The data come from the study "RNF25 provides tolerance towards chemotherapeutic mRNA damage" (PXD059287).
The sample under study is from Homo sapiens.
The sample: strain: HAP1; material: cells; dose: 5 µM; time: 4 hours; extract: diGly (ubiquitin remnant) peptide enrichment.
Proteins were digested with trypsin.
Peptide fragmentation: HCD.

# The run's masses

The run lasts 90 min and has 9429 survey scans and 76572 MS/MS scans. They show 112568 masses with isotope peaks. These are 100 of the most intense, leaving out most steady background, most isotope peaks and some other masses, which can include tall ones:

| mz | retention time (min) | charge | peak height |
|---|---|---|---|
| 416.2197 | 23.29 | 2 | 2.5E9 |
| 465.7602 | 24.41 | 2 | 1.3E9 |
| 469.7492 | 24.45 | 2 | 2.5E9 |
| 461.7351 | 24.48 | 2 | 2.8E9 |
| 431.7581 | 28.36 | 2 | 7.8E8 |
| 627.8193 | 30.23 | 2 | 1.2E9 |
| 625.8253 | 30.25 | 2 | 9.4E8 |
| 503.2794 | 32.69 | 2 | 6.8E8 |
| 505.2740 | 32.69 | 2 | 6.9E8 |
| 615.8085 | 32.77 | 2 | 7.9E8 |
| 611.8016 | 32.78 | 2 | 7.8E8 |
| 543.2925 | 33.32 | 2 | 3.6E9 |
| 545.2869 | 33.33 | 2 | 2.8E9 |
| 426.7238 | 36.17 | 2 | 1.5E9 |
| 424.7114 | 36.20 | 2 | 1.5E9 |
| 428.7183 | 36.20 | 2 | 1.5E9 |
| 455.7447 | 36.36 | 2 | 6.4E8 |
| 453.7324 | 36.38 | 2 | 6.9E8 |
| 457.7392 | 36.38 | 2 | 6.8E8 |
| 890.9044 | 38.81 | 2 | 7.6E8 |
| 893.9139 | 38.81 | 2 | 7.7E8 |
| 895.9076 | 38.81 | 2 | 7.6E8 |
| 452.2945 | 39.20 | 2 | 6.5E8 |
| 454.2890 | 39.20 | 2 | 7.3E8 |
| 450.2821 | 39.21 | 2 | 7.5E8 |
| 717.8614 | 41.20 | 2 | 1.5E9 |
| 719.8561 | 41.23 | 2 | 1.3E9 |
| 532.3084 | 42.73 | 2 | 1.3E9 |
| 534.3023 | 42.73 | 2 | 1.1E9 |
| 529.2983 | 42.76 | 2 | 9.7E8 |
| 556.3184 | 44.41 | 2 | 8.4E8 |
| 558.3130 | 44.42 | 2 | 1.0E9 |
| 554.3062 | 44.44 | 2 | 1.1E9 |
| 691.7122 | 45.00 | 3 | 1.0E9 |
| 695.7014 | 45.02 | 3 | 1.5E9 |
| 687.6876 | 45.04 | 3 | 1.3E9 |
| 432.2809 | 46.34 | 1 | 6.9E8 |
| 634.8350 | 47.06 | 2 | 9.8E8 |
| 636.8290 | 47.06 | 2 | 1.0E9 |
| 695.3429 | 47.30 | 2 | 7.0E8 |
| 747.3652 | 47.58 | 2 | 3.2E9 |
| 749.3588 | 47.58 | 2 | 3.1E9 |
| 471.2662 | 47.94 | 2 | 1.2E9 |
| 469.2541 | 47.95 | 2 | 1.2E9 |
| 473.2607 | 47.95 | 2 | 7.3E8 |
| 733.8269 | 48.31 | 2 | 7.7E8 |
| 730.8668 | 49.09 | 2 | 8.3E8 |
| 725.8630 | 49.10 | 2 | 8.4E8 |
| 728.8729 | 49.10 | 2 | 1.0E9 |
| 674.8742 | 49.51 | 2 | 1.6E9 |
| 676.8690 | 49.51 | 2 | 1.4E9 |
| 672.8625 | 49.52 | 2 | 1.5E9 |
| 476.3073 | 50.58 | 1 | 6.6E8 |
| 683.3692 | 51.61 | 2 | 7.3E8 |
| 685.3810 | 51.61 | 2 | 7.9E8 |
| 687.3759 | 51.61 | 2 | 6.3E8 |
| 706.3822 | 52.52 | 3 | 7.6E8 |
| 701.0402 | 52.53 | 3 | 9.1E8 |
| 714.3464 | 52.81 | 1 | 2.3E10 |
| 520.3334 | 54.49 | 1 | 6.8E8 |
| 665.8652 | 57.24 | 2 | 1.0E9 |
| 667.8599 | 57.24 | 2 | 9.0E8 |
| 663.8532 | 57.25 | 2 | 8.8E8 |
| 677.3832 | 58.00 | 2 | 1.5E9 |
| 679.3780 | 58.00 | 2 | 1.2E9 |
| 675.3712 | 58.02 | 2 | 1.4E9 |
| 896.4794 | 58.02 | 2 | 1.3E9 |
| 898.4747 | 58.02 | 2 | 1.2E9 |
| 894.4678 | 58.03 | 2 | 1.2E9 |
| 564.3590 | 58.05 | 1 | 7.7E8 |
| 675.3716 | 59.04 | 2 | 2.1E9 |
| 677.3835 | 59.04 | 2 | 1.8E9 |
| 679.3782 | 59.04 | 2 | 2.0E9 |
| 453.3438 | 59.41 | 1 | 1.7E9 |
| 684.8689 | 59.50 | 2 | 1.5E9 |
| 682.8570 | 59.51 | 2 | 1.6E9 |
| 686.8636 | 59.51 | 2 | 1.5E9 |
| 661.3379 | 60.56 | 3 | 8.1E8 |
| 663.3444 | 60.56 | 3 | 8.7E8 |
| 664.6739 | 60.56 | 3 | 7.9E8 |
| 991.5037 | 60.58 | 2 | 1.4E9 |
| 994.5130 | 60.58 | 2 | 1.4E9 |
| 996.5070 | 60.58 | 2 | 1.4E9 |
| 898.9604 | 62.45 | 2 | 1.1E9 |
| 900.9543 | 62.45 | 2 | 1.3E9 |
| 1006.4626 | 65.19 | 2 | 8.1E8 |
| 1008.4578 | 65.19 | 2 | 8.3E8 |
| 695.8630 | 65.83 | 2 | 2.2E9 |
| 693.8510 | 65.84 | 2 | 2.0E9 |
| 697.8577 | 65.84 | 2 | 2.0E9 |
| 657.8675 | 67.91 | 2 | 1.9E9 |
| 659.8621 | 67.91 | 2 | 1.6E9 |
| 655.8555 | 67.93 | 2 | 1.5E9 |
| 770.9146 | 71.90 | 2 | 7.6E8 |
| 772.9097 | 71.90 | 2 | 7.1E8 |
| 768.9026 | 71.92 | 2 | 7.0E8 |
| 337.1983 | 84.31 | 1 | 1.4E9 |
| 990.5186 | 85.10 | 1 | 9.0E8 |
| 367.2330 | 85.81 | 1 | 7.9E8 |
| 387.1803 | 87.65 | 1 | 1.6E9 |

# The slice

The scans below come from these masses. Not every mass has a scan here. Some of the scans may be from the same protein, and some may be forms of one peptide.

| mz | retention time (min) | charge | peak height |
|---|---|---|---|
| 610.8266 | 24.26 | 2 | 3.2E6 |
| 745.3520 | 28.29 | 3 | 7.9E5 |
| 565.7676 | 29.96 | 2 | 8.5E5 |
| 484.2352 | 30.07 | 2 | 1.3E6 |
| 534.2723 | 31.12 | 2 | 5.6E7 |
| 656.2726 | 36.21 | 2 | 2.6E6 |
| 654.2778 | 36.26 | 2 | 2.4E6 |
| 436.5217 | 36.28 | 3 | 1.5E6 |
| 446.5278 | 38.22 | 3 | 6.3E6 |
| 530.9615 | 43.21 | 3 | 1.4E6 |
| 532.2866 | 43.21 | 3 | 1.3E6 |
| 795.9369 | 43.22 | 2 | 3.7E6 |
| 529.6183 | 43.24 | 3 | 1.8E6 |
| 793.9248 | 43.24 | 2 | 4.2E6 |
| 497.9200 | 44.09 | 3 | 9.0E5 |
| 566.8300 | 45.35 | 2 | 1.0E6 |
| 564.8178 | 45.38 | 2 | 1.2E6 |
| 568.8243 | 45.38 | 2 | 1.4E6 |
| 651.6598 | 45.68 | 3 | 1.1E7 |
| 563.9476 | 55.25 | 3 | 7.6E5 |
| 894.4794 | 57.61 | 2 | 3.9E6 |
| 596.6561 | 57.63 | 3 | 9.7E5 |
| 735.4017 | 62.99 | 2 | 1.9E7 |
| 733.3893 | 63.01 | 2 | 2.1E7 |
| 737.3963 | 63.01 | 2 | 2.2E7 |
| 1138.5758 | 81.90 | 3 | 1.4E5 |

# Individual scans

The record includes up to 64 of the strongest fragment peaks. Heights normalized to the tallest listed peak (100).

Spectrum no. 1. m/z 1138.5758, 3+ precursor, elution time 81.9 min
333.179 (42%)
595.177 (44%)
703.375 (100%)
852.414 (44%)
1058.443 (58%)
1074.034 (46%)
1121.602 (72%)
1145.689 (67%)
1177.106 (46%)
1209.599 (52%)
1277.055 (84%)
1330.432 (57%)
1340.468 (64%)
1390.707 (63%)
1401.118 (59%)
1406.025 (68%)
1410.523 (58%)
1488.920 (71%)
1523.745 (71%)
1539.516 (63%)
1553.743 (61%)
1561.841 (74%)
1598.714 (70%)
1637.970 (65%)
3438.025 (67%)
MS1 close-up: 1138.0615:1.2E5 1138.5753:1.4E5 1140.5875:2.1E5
Interpretation: unassigned

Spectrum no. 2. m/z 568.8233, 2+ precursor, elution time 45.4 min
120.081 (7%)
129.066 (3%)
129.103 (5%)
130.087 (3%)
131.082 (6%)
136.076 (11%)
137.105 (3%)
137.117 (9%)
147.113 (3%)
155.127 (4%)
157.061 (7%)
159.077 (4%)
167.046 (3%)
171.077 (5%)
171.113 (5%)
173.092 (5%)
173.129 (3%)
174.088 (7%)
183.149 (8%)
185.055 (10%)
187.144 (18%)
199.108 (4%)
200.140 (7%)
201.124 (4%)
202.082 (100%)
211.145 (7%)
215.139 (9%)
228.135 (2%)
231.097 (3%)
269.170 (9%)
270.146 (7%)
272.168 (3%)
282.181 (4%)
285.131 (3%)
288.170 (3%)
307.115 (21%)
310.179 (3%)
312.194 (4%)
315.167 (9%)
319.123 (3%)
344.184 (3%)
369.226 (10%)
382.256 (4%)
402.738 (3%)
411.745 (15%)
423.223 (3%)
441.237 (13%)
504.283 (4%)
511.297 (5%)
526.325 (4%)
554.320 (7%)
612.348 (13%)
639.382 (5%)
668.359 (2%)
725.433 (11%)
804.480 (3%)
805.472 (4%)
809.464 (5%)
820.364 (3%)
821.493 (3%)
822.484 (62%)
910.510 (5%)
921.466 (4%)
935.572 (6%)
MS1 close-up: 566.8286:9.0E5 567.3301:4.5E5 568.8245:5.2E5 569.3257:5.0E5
Interpretation: SNLPLTEINK(+8.01) - very strong, 99%
Protein: DNA-directed RNA polymerase III subunit RPC6 (POLR3F, Q9H1D9)
Identified fragments:
mz,ion
155.127,y1 +K(+8.01)
269.170,y2 +N
382.256,y3 +I
511.297,y4 +E
612.348,y5 +T
725.433,y6 +L
822.484,y7 +P
411.745,y7++
935.572,y8 +L
202.082,b2 +SN
315.167,b3 +L
137.117,y1-H2O
804.480,y7-H2O
402.738,y7-H2O++
185.055,b2-NH3
174.088,a2
183.149,int LP-CO
187.144,int LT-CO
200.140,int NL-CO
211.145,int LP
215.139,int LT
228.135,int NL
231.097,int TE
312.194,int PLT
344.184,int LTE
441.237,int PLTE
554.320,int PLTEI
668.359,int PLTEIN

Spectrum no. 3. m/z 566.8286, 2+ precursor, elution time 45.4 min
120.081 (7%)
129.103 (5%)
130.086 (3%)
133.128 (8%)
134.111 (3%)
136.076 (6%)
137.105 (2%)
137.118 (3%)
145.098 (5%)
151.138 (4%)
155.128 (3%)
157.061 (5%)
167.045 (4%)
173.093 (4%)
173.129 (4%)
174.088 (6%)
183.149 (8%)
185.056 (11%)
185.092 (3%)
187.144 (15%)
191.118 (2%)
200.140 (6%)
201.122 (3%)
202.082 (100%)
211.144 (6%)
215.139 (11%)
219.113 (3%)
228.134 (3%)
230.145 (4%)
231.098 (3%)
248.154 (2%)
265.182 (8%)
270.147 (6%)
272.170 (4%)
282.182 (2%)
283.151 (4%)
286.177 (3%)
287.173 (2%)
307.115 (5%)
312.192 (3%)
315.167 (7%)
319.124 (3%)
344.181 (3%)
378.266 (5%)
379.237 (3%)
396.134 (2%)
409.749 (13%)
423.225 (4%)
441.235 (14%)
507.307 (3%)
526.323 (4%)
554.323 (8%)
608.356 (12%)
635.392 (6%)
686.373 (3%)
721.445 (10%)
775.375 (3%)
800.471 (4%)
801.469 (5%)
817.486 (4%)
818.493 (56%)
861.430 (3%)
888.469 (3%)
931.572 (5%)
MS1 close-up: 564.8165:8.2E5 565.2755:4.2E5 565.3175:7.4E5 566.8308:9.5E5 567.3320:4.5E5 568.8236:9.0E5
Compared with scan 2, the neutral mass is about 3.99 Da lighter. Shared peaks include that scan's b2 and b3. Shifted by that mass: scan 2's y1 to 151.138, y2 to 265.182, y3 to 378.266, y4 to 507.307, y5 to 608.356.
Interpretation: SNLPLTEINK(+4.03) - very strong, 99%
Protein: DNA-directed RNA polymerase III subunit RPC6 (POLR3F, Q9H1D9)
Identified fragments:
mz,ion
151.138,y1 +K(+4.03)
265.182,y2 +N
378.266,y3 +I
507.307,y4 +E
608.356,y5 +T
721.445,y6 +L
818.493,y7 +P
409.749,y7++
931.572,y8 +L
202.082,b2 +SN
315.167,b3 +L
133.128,y1-H2O
134.111,y1-NH3
248.154,y2-NH3
801.469,y7-NH3
185.056,b2-NH3
174.088,a2
287.173,a3
183.149,int LP-CO
187.144,int LT-CO
200.140,int NL-CO
211.144,int LP
215.139,int LT
228.134,int NL
231.098,int TE
312.192,int PLT
344.181,int LTE
441.235,int PLTE
554.323,int PLTEI

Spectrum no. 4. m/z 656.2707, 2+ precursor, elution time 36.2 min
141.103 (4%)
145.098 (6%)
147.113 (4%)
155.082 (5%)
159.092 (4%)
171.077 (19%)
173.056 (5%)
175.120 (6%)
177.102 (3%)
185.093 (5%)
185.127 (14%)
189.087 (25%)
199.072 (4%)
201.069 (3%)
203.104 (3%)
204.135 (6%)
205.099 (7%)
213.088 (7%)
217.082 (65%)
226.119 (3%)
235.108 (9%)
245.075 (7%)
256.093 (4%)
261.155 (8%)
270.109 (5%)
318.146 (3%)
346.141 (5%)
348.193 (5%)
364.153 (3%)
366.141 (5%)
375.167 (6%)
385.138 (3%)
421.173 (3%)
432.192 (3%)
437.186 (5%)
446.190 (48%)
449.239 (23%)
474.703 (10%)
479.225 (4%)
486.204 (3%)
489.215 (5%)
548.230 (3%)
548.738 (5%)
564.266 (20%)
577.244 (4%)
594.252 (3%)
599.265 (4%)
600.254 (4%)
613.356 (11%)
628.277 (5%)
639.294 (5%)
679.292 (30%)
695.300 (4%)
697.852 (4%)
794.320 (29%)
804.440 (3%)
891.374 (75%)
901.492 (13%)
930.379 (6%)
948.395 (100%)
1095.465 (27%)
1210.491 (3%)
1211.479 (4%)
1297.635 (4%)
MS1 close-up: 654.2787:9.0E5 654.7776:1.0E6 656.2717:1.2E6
Interpretation: TDFGPDDDTYR(+10.01) - very strong, 99%
Protein: Zinc finger and BTB domain-containing protein 11 (ZBTB11, O95625)
Identified fragments:
mz,ion
185.127,y1 +R(+10.01)
348.193,y2 +Y
449.239,y3 +T
564.266,y4 +D
679.292,y5 +D
794.320,y6 +D
891.374,y7 +P
446.190,y7++
948.395,y8 +G
474.703,y8++
1095.465,y9 +F
548.230,y9++
1210.491,y10 +D
217.082,b2 +TD
364.153,b3 +F
421.173,b4 +G
437.186,y7-H2O++
930.379,y8-H2O
199.072,b2-H2O
346.141,b3-H2O
189.087,a2
155.082,int GP
177.102,int FG-CO
185.093,int PD-CO
205.099,int FG
213.088,int PD
270.109,int GPD
385.138,int GPDD

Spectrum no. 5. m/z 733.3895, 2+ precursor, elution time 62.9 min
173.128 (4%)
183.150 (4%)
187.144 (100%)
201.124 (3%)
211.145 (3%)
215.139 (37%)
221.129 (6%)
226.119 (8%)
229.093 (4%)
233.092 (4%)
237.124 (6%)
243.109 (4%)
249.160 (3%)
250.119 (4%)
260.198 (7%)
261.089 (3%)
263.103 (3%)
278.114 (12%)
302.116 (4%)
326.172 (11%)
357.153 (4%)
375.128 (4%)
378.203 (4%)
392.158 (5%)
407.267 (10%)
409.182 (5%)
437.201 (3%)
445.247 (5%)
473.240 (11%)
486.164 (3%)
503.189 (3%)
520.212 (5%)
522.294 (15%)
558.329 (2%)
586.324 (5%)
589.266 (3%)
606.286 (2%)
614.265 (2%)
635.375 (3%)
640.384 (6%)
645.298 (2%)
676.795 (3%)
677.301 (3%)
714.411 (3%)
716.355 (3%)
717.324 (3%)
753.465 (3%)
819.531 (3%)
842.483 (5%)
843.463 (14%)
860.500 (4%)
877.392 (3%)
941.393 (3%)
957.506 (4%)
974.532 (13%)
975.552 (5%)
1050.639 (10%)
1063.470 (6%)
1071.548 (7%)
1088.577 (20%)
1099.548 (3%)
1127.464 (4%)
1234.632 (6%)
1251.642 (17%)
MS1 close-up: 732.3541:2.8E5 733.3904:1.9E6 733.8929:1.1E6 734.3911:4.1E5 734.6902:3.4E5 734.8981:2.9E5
Interpretation: TLYNNQPIDFLK - very strong, 99%
Protein: Bleomycin hydrolase (BLMH, Q13867)
Identified fragments:
mz,ion
260.198,y2 +LK
407.267,y3 +F
522.294,y4 +D
635.375,y5 +I
974.532,y8 +NQP
1088.577,y9 +N
1251.642,y10 +Y
215.139,b2 +TL
378.203,b3 +Y
606.286,b5 +NN
842.483,y7-H2O
843.463,y7-NH3
957.506,y8-NH3
1071.548,y9-NH3
589.266,b5-NH3
717.324,b6-NH3
187.144,a2
183.150,int PI-CO
211.145,int PI
226.119,int QP
229.093,int NN
243.109,int NQ
250.119,int YN-CO
263.103,int DF
278.114,int YN
326.172,int PID
357.153,int NNQ
392.158,int YNN
473.240,int PIDF
520.212,int YNNQ
586.324,int PIDFL

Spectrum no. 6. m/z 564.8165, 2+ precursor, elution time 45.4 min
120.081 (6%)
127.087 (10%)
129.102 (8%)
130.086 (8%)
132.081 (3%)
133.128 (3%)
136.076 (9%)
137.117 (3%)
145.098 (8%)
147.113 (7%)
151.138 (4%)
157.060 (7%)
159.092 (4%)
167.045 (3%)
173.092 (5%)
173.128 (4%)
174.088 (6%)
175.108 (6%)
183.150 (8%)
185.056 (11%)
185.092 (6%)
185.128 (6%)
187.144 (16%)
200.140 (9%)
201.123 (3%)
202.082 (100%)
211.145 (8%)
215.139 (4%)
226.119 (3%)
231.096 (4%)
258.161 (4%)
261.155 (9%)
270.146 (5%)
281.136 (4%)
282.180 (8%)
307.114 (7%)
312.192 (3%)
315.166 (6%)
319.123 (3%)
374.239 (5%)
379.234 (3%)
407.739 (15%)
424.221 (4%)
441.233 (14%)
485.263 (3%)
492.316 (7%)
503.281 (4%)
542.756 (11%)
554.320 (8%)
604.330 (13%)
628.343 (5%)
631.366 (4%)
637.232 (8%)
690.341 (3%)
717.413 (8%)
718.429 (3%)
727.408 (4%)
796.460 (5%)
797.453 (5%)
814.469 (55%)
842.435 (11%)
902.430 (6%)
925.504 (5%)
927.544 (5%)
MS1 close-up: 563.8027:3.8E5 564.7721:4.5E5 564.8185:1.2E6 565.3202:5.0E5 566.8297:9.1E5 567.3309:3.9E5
Compared with scan 3, the neutral mass is about 4.02 Da lighter. Recurring here: that scan's b2 and b3. Moved by the same mass: that scan's y1 to 147.113, y2 to 261.155, y3 to 374.239, y4 to 503.281, y5 to 604.330.
Interpretation: SNLPLTEINK - very strong, 99%
Protein: DNA-directed RNA polymerase III subunit RPC6 (POLR3F, Q9H1D9)
Identified fragments:
mz,ion
147.113,y1 +K
261.155,y2 +N
374.239,y3 +I
503.281,y4 +E
604.330,y5 +T
717.413,y6 +L
814.469,y7 +P
407.739,y7++
927.544,y8 +L
202.082,b2 +SN
315.166,b3 +L
129.102,y1-H2O
130.086,y1-NH3
796.460,y7-H2O
185.056,b2-NH3
174.088,a2
183.150,int LP-CO
187.144,int LT-CO
211.145,int LP
215.139,int LT
231.096,int TE
312.192,int PLT
441.233,int PLTE
554.320,int PLTEI

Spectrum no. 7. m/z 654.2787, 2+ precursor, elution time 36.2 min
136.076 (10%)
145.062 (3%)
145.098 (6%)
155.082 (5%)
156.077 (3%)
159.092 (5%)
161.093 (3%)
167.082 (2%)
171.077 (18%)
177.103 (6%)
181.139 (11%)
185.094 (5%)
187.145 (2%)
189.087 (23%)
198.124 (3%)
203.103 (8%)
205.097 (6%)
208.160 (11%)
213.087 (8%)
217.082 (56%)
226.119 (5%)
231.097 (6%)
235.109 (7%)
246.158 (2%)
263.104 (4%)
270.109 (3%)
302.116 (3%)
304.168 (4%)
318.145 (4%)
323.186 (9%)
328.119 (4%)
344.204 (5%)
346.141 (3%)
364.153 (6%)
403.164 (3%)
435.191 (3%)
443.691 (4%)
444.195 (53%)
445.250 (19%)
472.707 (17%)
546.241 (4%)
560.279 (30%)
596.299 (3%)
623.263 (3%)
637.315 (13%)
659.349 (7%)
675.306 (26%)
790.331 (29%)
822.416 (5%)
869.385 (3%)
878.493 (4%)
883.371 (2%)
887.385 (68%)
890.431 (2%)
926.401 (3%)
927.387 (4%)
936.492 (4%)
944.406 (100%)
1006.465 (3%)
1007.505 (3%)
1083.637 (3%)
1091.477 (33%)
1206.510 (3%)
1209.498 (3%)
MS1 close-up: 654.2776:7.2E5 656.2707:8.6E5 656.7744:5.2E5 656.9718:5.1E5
Against scan 4, this peptide measures about 3.98 Da lighter. Recurring here: that scan's b2 and b3. Moved by the same mass: scan 4's y1 to 181.139, y2 to 344.204, y3 to 445.250, y4 to 560.279, y5 to 675.306.
Interpretation: TDFGPDDDTYR(+6.02) - very strong, 99%
Protein: Zinc finger and BTB domain-containing protein 11 (ZBTB11, O95625)
Identified fragments:
mz,ion
181.139,y1 +R(+6.02)
344.204,y2 +Y
445.250,y3 +T
560.279,y4 +D
675.306,y5 +D
790.331,y6 +D
887.385,y7 +P
444.195,y7++
944.406,y8 +G
472.707,y8++
1091.477,y9 +F
546.241,y9++
1206.510,y10 +D
217.082,b2 +TD
364.153,b3 +F
435.191,y7-H2O++
926.401,y8-H2O
927.387,y8-NH3
346.141,b3-H2O
403.164,b4-H2O
189.087,a2
155.082,int GP
177.103,int FG-CO
185.094,int PD-CO
205.097,int FG
213.087,int PD
235.109,int DF-CO
263.104,int DF
270.109,int GPD
136.076,immonium Y

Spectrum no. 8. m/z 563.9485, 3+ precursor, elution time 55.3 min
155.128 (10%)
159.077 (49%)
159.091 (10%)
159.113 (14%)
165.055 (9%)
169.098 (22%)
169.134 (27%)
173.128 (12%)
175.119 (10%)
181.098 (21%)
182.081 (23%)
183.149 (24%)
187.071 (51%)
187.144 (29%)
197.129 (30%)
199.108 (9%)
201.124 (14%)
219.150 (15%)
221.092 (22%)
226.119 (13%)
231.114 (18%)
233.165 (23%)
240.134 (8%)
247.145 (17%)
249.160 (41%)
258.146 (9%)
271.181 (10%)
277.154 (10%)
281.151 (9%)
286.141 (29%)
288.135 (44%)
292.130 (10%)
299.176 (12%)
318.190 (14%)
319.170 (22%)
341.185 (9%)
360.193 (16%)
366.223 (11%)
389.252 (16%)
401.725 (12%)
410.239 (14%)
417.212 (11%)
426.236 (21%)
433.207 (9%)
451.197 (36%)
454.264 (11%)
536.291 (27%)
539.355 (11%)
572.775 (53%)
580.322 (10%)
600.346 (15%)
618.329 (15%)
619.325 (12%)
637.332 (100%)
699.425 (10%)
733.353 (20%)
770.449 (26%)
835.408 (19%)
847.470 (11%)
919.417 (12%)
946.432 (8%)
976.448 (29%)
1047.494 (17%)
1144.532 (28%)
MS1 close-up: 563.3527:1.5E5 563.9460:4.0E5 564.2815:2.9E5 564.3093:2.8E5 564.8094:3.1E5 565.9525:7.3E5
Interpretation: DAVFIPAGWDNDK(+114.04)K - strong, 95%
Protein: Cytoplasmic dynein 1 light intermediate chain 1 (DYNC1LI1, Q9Y6G9)
Identified fragments:
mz,ion
389.252,y2 +K(+114.04)K
618.329,y4 +ND
733.353,y5 +D
919.417,y6 +W
976.448,y7 +G
1047.494,y8 +A
1144.532,y9 +P
572.775,y9++
187.071,b2 +DA
286.141,b3 +V
433.207,b4 +F
159.077,a2
258.146,a3
226.119,int PAG
159.091,immonium W

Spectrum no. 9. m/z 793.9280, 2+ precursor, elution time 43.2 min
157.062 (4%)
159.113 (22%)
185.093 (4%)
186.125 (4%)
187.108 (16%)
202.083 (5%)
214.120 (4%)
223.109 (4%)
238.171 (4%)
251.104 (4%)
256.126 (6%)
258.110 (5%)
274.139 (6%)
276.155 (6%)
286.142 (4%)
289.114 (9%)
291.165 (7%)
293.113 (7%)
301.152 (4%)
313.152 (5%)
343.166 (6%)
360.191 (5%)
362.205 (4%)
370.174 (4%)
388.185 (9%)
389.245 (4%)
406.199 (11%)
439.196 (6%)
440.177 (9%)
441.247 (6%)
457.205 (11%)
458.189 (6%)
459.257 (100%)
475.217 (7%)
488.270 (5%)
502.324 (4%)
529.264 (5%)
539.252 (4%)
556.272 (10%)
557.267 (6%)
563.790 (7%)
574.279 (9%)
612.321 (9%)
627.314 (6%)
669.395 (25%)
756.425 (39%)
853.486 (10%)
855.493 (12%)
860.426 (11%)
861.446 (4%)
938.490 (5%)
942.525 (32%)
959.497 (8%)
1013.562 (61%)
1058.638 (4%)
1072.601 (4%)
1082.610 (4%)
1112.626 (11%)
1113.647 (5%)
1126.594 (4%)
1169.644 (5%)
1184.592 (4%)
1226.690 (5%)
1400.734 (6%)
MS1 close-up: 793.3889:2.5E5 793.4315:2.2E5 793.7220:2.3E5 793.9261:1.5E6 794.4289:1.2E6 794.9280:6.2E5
Interpretation: SVSSNVASVSPIPAGSK - very strong, 99%
Protein: Cytoplasmic dynein 1 light intermediate chain 1 (DYNC1LI1, Q9Y6G9)
Identified fragments:
mz,ion
291.165,y3 +GSK
362.205,y4 +A
459.257,y5 +P
669.395,y7 +PI
756.425,y8 +S
855.493,y9 +V
942.525,y10 +S
1013.562,y11 +A
1112.626,y12 +V
1226.690,y13 +N
1400.734,y15 +SS
187.108,b2 +SV
274.139,b3 +S
475.217,b5 +SN
574.279,b6 +V
441.247,y5-H2O
256.126,b3-H2O
343.166,b4-H2O
457.205,b5-H2O
458.189,b5-NH3
556.272,b6-H2O
557.267,b6-NH3
627.314,b7-H2O
159.113,a2
185.093,int SP
186.125,int NV-CO
202.083,int SN
214.120,int NV
289.114,int SSN
301.152,int SNV
313.152,int PAGS
388.185,int VSSN

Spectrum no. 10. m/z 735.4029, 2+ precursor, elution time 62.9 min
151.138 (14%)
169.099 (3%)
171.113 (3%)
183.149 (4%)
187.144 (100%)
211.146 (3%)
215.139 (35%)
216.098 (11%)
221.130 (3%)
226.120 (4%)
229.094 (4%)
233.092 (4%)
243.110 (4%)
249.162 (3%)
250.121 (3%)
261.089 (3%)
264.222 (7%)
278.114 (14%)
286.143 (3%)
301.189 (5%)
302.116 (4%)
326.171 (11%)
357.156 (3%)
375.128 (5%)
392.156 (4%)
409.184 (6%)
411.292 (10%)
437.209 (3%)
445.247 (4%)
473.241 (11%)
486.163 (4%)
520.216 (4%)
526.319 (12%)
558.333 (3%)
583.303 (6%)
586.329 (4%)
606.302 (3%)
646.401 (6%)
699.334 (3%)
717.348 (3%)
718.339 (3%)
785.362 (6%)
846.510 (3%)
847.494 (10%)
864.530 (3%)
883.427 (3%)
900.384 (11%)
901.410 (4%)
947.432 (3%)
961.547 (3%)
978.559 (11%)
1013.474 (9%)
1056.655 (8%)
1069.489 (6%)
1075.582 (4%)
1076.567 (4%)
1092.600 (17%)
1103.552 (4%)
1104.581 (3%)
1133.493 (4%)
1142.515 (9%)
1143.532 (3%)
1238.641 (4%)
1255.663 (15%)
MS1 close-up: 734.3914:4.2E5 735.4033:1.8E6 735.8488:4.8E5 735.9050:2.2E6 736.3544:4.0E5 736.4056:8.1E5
Against scan 5, the neutral mass is about 4.03 Da heavier. The peaks in common include that scan's b2. Shifted by that mass: scan 5's y2 to 264.222, y3 to 411.292, y4 to 526.319, y8 to 978.559, y9 to 1092.600.
Interpretation: TLYNNQPIDFLK(+4.03) - very strong, 99%
Protein: Bleomycin hydrolase (BLMH, Q13867)
Identified fragments:
mz,ion
151.138,y1 +K(+4.03)
264.222,y2 +L
411.292,y3 +F
526.319,y4 +D
978.559,y8
1092.600,y9 +N
1255.663,y10 +Y
215.139,b2 +TL
846.510,y7-H2O
847.494,y7-NH3
1075.582,y9-NH3
1238.641,y10-NH3
187.144,a2
183.149,int PI-CO
211.146,int PI
226.120,int QP
229.094,int NN
243.110,int NQ
250.121,int YN-CO
278.114,int YN
326.171,int PID
392.156,int YNN
473.241,int PIDF
520.216,int YNNQ
586.329,int PIDFL

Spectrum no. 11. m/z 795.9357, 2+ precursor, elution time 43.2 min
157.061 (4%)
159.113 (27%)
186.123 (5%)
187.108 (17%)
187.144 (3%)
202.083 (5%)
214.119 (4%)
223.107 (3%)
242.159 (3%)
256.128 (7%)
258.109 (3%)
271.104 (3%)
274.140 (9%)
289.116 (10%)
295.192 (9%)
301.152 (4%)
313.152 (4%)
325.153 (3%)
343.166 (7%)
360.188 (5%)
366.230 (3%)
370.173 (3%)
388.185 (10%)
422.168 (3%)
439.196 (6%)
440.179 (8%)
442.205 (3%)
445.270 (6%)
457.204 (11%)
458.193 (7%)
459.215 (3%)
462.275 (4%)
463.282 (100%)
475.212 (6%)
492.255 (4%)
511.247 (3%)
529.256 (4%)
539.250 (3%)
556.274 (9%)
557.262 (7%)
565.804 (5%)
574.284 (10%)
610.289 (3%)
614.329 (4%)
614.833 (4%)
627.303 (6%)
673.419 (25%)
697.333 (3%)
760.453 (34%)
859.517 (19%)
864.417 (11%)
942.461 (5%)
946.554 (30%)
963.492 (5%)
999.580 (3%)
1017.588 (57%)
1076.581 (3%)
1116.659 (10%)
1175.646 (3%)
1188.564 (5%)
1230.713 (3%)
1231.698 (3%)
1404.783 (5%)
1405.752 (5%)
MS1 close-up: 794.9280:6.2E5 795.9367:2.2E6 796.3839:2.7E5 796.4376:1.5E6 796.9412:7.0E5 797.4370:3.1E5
Relative to scan 9, the neutral mass is about 4.02 Da heavier. The peaks in common include that scan's b2, b3, b5 and b6. Moved by the same mass: that scan's y4 to 366.230, y5 to 463.282, y7 to 673.419, y8 to 760.453, y9 to 859.517.
Interpretation: SVSSNVASVSPIPAGSK(+4.03) - very strong, 99%
Protein: Cytoplasmic dynein 1 light intermediate chain 1 (DYNC1LI1, Q9Y6G9)
Identified fragments:
mz,ion
295.192,y3 +GSK(+4.03)
366.230,y4 +A
463.282,y5 +P
673.419,y7 +PI
760.453,y8 +S
859.517,y9 +V
946.554,y10 +S
1017.588,y11 +A
1116.659,y12 +V
1230.713,y13 +N
187.108,b2 +SV
274.140,b3 +S
475.212,b5 +SN
574.284,b6 +V
445.270,y5-H2O
999.580,y11-H2O
256.128,b3-H2O
343.166,b4-H2O
457.204,b5-H2O
458.193,b5-NH3
556.274,b6-H2O
557.262,b6-NH3
627.303,b7-H2O
159.113,a2
186.123,int NV-CO
202.083,int SN
214.119,int NV
271.104,int SSN-H2O
289.116,int SSN
301.152,int SNV
313.152,int PAGS
388.185,int VSSN

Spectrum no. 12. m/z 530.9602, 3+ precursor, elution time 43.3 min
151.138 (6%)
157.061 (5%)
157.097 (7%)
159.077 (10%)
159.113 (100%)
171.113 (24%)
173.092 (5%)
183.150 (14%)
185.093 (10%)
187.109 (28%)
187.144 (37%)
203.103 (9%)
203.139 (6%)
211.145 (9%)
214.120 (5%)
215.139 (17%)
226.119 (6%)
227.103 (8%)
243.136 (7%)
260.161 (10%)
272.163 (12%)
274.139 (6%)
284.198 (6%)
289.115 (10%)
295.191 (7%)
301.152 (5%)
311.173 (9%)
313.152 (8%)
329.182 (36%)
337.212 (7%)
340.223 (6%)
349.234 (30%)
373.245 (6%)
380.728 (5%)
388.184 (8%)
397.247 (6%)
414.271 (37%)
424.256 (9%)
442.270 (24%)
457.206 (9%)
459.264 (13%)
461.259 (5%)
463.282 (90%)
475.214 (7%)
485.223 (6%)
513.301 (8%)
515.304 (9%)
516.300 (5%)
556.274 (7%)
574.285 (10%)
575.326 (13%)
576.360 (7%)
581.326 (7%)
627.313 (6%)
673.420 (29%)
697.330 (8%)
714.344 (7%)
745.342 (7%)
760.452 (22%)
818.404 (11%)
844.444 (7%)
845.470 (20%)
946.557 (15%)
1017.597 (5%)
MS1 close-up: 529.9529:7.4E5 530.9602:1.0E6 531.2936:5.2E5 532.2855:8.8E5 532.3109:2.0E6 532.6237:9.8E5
The same neutral mass as scan 11, in a different charge state and at about the same time. Recurring here: that scan's b5, b6, y3, y5, y7, y8, y10 and y11.
Interpretation: SVSSNVASVSPIPAGSK(+4.03) - very strong, 99%
Protein: Cytoplasmic dynein 1 light intermediate chain 1 (DYNC1LI1, Q9Y6G9)
Identified fragments:
mz,ion
151.138,y1 +K(+4.03)
295.191,y3 +GS
463.282,y5 +PA
576.360,y6 +I
673.420,y7 +P
337.212,y7++
760.452,y8 +S
380.728,y8++
946.557,y10 +SV
1017.597,y11 +A
187.109,b2 +SV
274.139,b3 +S
475.214,b5 +SN
574.285,b6 +V
457.206,b5-H2O
556.274,b6-H2O
627.313,b7-H2O
714.344,b8-H2O
159.113,a2
157.097,int SP-CO
159.077,int AS
171.113,int VA
183.150,int PI-CO
185.093,int SP
211.145,int PI
214.120,int NV
226.119,int PAG
289.115,int SSN
301.152,int SNV
313.152,int PAGS
388.184,int VSSN
397.247,int VSPI

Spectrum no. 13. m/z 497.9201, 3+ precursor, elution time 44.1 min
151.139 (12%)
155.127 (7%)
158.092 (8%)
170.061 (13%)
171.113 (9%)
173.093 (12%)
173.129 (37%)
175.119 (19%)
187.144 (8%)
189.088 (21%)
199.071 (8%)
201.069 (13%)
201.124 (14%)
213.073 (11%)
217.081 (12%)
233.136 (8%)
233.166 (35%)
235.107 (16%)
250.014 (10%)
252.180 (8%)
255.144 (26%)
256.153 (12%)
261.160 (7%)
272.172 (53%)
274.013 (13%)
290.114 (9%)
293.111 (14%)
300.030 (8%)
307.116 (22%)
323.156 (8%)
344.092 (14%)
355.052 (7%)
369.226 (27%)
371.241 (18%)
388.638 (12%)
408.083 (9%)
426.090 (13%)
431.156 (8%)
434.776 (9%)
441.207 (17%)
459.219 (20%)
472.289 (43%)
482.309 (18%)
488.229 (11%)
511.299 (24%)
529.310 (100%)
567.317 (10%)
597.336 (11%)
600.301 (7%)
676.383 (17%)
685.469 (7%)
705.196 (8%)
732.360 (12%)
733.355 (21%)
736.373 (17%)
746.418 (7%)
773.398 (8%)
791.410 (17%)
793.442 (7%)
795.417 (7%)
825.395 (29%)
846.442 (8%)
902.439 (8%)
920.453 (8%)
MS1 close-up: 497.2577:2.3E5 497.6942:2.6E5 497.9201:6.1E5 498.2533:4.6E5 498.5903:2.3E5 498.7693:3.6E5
Interpretation: DTK(+114.04)IEDFGTVPR - very strong, 99%
Protein: Cell growth regulator with RING finger domain protein 1 (CGRRF1, Q99675)
Identified fragments:
mz,ion
175.119,y1 +R
272.172,y2 +P
371.241,y3 +V
472.289,y4 +T
529.310,y5 +G
676.383,y6 +F
791.410,y7 +D
920.453,y8 +E
217.081,b2 +DT
459.219,b3 +K(+114.04)
158.092,y1-NH3
255.144,y2-NH3
511.299,y5-H2O
256.153,y5-H2O++
773.398,y7-H2O
902.439,y8-H2O
199.071,b2-H2O
441.207,b3-H2O
189.088,a2
173.129,int TV-CO
201.124,int TV
600.301,int K(+114.04)IED

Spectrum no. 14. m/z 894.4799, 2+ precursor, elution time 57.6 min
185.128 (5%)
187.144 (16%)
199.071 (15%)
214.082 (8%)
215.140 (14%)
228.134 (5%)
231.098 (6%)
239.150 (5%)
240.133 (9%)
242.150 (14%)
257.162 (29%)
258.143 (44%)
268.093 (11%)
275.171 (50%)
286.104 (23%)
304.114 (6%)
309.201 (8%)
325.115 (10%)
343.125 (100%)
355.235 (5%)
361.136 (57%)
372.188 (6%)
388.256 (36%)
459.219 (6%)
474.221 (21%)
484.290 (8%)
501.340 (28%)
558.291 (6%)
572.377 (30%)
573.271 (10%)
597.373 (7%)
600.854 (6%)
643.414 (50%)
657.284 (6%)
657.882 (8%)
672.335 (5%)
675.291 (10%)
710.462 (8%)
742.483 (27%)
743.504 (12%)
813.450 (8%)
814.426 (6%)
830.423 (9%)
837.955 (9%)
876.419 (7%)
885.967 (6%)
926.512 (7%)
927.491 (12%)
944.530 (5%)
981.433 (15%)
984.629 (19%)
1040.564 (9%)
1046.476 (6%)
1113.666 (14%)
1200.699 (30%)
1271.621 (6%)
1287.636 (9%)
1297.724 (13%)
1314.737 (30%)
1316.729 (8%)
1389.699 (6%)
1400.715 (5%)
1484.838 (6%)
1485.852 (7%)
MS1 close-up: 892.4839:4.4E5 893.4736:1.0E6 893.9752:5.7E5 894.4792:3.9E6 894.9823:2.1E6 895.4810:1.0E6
Interpretation: (+42.01)-SSSGLNSEK(+114.04)VAALIQK - very strong, 99%
Protein: Bleomycin hydrolase (BLMH, Q13867)
Identified fragments:
mz,ion
275.171,y2 +QK
388.256,y3 +I
501.340,y4 +L
572.377,y5 +A
643.414,y6 +A
742.483,y7 +V
984.629,y8 +K(+114.04)
1113.666,y9 +E
1200.699,y10 +S
600.854,y10++
1314.737,y11 +N
657.882,y11++
1484.838,y13 +GL
304.114,b3 +(+42.01)-SSS
361.136,b4 +G
474.221,b5 +L
675.291,b7 +NS
1046.476,b9 +EK(+114.04)
573.271,b10++ +V
1400.715,b13 +AAL
257.162,y2-H2O
258.143,y2-NH3
1297.724,y11-NH3
199.071,b2-H2O
286.104,b3-H2O
343.125,b4-H2O
657.284,b7-H2O
885.967,prec-NH3++
185.128,int AL
228.134,int LN
242.150,int IQ
355.235,int LIQ
372.188,int EK(+114.04)
459.219,int SEK(+114.04)
484.290,int K(+114.04)VAA
558.291,int SEK(+114.04)V
1485.852,y13 13C

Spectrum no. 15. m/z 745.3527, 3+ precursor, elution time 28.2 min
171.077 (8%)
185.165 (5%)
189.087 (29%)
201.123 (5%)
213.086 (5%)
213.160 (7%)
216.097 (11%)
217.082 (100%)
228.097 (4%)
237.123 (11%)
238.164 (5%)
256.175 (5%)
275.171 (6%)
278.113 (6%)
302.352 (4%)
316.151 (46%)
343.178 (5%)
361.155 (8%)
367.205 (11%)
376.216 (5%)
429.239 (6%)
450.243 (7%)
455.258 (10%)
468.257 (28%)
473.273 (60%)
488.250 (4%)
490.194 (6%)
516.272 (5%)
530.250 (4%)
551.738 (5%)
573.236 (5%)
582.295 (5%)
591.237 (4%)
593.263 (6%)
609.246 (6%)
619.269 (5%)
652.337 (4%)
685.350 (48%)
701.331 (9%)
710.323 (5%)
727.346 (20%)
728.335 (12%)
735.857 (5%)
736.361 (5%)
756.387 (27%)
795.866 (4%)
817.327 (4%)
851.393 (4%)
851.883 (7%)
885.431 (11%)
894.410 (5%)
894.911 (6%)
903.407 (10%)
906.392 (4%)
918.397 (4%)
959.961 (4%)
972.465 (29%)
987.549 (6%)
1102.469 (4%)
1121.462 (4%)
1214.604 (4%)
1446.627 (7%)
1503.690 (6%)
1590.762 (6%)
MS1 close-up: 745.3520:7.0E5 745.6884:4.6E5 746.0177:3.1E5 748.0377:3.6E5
Interpretation: SEVLSQSSDSK(+114.04)SEAPDPTQK - very strong, 99%
Protein: Isoform 3 of Mitogen-activated protein kinase kinase kinase kinase 4 (MAP4K4, O95819-3) (or a close relative)
Identified fragments:
mz,ion
275.171,y2 +QK
376.216,y3 +T
473.273,y4 +P
685.350,y6 +PD
343.178,y6++
756.387,y7 +A
885.431,y8 +E
972.465,y9 +S
1214.604,y10 +K(+114.04)
1503.690,y13 +SDS
795.866,y14++ +S
903.407,y16++ +SQ
959.961,y17++ +L
217.082,b2 +SE
316.151,b3 +V
429.239,b4 +L
516.272,b5 +S
455.258,y4-H2O
894.410,y16-H2O++
189.087,a2
185.165,int VL-CO
201.123,int LS
213.086,int PD
213.160,int VL
216.097,int SQ
894.911,y16-H2O++ 13C

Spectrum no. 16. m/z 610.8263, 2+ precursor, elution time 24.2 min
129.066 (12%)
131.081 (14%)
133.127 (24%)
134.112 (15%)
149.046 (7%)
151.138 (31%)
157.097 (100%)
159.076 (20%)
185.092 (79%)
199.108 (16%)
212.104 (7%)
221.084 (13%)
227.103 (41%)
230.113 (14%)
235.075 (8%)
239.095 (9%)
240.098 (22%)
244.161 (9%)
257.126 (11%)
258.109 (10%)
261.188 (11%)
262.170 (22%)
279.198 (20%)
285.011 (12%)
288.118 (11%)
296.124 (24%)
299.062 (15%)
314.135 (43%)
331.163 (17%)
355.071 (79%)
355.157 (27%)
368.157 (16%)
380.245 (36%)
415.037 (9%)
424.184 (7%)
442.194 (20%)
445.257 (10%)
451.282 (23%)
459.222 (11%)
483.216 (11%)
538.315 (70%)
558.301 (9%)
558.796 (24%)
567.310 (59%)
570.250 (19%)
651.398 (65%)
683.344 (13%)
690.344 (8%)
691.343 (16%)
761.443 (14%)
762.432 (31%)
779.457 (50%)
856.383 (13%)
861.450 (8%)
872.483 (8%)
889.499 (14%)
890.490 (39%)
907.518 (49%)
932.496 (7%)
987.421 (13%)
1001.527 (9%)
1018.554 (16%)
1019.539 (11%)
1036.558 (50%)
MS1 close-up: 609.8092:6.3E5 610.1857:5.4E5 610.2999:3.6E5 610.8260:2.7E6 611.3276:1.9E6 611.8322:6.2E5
Interpretation: SPEQQLSATQK(+4.03) - very strong, 99%
Protein: Importin subunit alpha-5 (KPNA1, P52294)
Identified fragments:
mz,ion
151.138,y1 +K(+4.03)
279.198,y2 +Q
380.245,y3 +T
451.282,y4 +A
538.315,y5 +S
651.398,y6 +L
779.457,y7 +Q
907.518,y8 +Q
1036.558,y9 +E
567.310,y10++ +P
185.092,b2 +SP
314.135,b3 +E
442.194,b4 +Q
570.250,b5 +Q
683.344,b6 +L
133.127,y1-H2O
134.112,y1-NH3
261.188,y2-H2O
262.170,y2-NH3
761.443,y7-H2O
762.432,y7-NH3
889.499,y8-H2O
890.490,y8-NH3
445.257,y8-H2O++
1018.554,y9-H2O
1019.539,y9-NH3
558.301,y10-H2O++
558.796,y10-NH3++
296.124,b3-H2O
424.184,b4-H2O
157.097,a2
131.081,int SA-CO
159.076,int SA
199.108,int PE-CO
212.104,int TQ-H2O
227.103,int PE
230.113,int TQ
240.098,int EQ-H2O
257.126,int QQ
258.109,int EQ

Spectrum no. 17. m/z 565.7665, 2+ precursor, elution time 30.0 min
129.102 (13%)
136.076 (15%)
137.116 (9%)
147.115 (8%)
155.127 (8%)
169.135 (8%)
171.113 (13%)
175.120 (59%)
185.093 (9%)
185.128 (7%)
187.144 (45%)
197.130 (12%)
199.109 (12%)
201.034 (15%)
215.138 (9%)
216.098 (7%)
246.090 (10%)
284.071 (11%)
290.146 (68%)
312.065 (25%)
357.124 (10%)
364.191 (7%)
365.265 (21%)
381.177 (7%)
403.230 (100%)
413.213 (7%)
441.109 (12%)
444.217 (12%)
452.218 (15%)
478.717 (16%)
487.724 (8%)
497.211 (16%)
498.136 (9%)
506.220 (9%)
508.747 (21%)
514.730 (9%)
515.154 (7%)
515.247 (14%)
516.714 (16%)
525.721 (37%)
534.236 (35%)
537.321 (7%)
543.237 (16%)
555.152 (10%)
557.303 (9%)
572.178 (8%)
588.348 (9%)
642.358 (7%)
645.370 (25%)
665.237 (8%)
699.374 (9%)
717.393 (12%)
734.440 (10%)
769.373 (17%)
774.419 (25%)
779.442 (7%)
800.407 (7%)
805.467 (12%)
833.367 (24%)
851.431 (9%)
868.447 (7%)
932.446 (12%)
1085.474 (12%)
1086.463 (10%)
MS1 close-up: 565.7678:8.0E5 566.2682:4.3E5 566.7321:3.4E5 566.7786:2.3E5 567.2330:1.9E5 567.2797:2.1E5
Interpretation: C[+125.0477]QEK[+114.0429]LDR - moderate, 75% or another sequence or form - very weak, 25%
Protein: Zinc finger and BTB domain-containing protein 11 (ZBTB11, O95625), if the peptide is right
Identified fragments:
mz,ion
175.120,y1 +R
290.146,y2 +D
403.230,y3 +L
645.370,y4 +K[+114.0429]
774.419,y5 +E
357.124,b2 +C[+125.0477]Q
478.717,b6++

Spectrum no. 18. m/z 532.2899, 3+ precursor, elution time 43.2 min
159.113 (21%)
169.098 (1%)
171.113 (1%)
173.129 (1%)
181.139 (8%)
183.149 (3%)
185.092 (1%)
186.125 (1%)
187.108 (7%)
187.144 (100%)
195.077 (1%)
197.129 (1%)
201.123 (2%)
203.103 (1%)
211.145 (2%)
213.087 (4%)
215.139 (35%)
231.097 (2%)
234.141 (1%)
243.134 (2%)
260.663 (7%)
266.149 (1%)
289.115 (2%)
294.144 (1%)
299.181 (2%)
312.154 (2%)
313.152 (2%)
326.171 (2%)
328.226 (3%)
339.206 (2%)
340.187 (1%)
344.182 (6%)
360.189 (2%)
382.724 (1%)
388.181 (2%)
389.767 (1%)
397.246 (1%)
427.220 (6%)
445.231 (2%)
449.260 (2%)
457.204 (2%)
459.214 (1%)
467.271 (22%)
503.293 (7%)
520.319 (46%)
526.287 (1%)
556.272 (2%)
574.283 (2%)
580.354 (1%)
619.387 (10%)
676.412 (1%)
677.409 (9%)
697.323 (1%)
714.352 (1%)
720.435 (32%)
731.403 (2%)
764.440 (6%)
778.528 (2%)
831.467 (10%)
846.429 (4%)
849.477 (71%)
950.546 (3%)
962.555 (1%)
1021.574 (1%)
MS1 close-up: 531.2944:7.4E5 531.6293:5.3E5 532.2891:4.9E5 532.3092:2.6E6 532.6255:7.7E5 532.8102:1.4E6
Compared with scan 9, the neutral mass is about 8.01 Da heavier. Shared peaks include that scan's b2 and b6. Moved by the same mass: that scan's y5 to 467.271, y7 to 677.409, y8 to 764.440, y10 to 950.546, y11 to 1021.574.
Interpretation: SVSSNVASVSPIPAGSK(+8.01) - very strong, 99%
Protein: Cytoplasmic dynein 1 light intermediate chain 1 (DYNC1LI1, Q9Y6G9)
Identified fragments:
mz,ion
299.181,y3 +GSK(+8.01)
467.271,y5 +PA
234.141,y5++
580.354,y6 +I
677.409,y7 +P
339.206,y7++
764.440,y8 +S
382.724,y8++
950.546,y10 +SV
1021.574,y11 +A
187.108,b2 +SV
574.283,b6
449.260,y5-H2O
169.098,b2-H2O
457.204,b5-H2O
556.272,b6-H2O
159.113,a2
526.287,prec-H2O+++

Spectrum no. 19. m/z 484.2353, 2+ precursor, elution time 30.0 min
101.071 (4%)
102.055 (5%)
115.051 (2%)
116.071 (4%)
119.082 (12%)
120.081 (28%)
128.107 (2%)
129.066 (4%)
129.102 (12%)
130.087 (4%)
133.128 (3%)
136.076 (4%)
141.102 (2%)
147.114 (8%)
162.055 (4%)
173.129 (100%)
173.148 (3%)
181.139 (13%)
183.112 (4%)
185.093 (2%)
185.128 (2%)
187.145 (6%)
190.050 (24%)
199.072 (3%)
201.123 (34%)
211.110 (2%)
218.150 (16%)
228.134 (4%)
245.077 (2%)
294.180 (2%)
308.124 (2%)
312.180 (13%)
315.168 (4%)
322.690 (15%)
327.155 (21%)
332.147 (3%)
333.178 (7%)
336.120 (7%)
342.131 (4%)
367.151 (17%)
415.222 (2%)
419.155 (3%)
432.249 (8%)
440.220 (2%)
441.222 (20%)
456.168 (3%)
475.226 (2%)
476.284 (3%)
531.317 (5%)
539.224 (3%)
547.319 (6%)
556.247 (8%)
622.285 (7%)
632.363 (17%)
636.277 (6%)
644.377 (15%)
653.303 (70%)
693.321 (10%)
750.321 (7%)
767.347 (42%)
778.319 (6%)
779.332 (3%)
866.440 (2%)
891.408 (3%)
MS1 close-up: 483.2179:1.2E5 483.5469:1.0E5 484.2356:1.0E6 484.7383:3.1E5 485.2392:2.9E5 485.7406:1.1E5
Interpretation: SLNPDEMR(+6.02) - very strong, 99%
Protein: Importin subunit alpha-5 (KPNA1, P52294)
Identified fragments:
mz,ion
181.139,y1 +R(+6.02)
312.180,y2 +M
441.222,y3 +E
556.247,y4 +D
653.303,y5 +P
327.155,y5++
767.347,y6 +N
201.123,b2 +SL
315.168,b3 +N
539.224,y4-NH3
636.277,y5-NH3
750.321,y6-NH3
183.112,b2-H2O
173.129,a2
475.226,prec-H2O++
228.134,int LN
245.077,int DE
342.131,int PDE
102.055,immonium E

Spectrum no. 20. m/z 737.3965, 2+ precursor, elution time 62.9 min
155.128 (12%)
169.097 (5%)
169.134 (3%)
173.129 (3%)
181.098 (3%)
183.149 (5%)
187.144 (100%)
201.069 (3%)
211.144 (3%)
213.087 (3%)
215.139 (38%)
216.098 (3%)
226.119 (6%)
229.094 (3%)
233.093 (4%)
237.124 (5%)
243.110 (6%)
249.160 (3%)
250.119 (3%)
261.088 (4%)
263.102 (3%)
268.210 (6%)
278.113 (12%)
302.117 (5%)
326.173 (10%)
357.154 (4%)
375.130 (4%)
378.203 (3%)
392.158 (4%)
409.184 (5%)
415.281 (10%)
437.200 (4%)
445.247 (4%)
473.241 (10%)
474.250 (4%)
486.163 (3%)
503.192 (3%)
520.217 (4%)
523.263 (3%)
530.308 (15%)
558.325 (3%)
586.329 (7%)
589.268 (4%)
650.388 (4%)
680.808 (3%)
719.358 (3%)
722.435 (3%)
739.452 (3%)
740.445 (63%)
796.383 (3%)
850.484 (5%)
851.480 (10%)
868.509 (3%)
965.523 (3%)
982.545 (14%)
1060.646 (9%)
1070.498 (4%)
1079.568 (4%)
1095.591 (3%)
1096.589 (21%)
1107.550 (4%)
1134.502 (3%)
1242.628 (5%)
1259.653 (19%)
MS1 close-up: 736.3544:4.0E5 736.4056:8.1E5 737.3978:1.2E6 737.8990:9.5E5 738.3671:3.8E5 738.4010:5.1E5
Relative to scan 5, the neutral mass is about 8.01 Da heavier. The peaks in common include that scan's b2 and b3. Shifted by that mass: scan 5's y2 to 268.210, y3 to 415.281, y4 to 530.308, y8 to 982.545, y9 to 1096.589.
Interpretation: TLYNNQPIDFLK(+8.01) - very strong, 99%
Protein: Bleomycin hydrolase (BLMH, Q13867)
Identified fragments:
mz,ion
155.128,y1 +K(+8.01)
268.210,y2 +L
415.281,y3 +F
530.308,y4 +D
740.445,y6 +PI
868.509,y7 +Q
982.545,y8 +N
1096.589,y9 +N
1259.653,y10 +Y
215.139,b2 +TL
378.203,b3 +Y
722.435,y6-H2O
851.480,y7-NH3
965.523,y8-NH3
1079.568,y9-NH3
1242.628,y10-NH3
589.268,b5-NH3
187.144,a2
183.149,int PI-CO
211.144,int PI
226.119,int QP
229.094,int NN
243.110,int NQ
250.119,int YN-CO
263.102,int DF
278.113,int YN
326.173,int PID
357.154,int NNQ
392.158,int YNN
473.241,int PIDF
520.217,int YNNQ
586.329,int PIDFL

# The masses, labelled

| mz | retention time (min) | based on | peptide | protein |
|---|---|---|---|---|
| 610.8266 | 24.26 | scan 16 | SPEQQLSATQK(+4.03) | KPNA1 |
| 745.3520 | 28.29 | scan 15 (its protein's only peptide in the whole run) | SEVLSQSSDSK(+114.04)SEAPDPTQK | MAP4K4 (or a close relative) (rests on one peptide) |
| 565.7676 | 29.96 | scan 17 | C[+125.0477]QEK[+114.0429]LDR (uncertain) | ZBTB11, if the peptide is right |
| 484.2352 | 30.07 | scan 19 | SLNPDEMR(+6.02) | KPNA1 |
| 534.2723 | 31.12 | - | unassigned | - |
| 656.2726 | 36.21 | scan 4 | TDFGPDDDTYR(+10.01) | ZBTB11 |
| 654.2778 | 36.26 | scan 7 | TDFGPDDDTYR(+6.02) | ZBTB11 |
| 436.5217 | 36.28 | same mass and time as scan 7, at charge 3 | TDFGPDDDTYR(+6.02) | ZBTB11 |
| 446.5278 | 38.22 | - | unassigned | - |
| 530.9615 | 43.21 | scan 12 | SVSSNVASVSPIPAGSK(+4.03) | DYNC1LI1 |
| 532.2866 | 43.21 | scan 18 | SVSSNVASVSPIPAGSK(+8.01) | DYNC1LI1 |
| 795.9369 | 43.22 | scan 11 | SVSSNVASVSPIPAGSK(+4.03) | DYNC1LI1 |
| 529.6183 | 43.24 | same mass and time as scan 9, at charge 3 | SVSSNVASVSPIPAGSK | DYNC1LI1 |
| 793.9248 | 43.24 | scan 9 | SVSSNVASVSPIPAGSK | DYNC1LI1 |
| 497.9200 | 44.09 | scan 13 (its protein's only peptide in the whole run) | DTK(+114.04)IEDFGTVPR | CGRRF1 (rests on one peptide) |
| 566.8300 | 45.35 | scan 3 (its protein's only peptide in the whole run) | SNLPLTEINK(+4.03) | POLR3F (rests on one peptide) |
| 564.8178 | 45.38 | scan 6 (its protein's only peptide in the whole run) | SNLPLTEINK | POLR3F (rests on one peptide) |
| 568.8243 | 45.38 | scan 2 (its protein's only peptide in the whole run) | SNLPLTEINK(+8.01) | POLR3F (rests on one peptide) |
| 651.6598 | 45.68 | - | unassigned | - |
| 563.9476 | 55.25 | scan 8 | DAVFIPAGWDNDK(+114.04)K | DYNC1LI1 |
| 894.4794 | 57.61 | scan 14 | (+42.01)-SSSGLNSEK(+114.04)VAALIQK | BLMH |
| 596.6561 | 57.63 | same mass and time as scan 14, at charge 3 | (+42.01)-SSSGLNSEK(+114.04)VAALIQK | BLMH |
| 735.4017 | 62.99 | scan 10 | TLYNNQPIDFLK(+4.03) | BLMH |
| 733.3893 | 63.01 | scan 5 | TLYNNQPIDFLK | BLMH |
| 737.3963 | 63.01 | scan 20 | TLYNNQPIDFLK(+8.01) | BLMH |
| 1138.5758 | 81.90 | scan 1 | unassigned | - |

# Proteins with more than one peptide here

- Scans 5, 10, 14 and 20: 2 peptides of Bleomycin hydrolase (BLMH, Q13867). These scans cover residues 2-17 and 298-309 of its 455 residues.
- Scans 8, 9, 11, 12 and 18: 2 peptides of Cytoplasmic dynein 1 light intermediate chain 1 (DYNC1LI1, Q9Y6G9). These scans cover residues 319-332 and 412-428 of its 523 residues.
- Scans 16 and 19: 2 peptides of Importin subunit alpha-5 (KPNA1, P52294). These scans cover residues 18-25 and 95-105 of its 538 residues.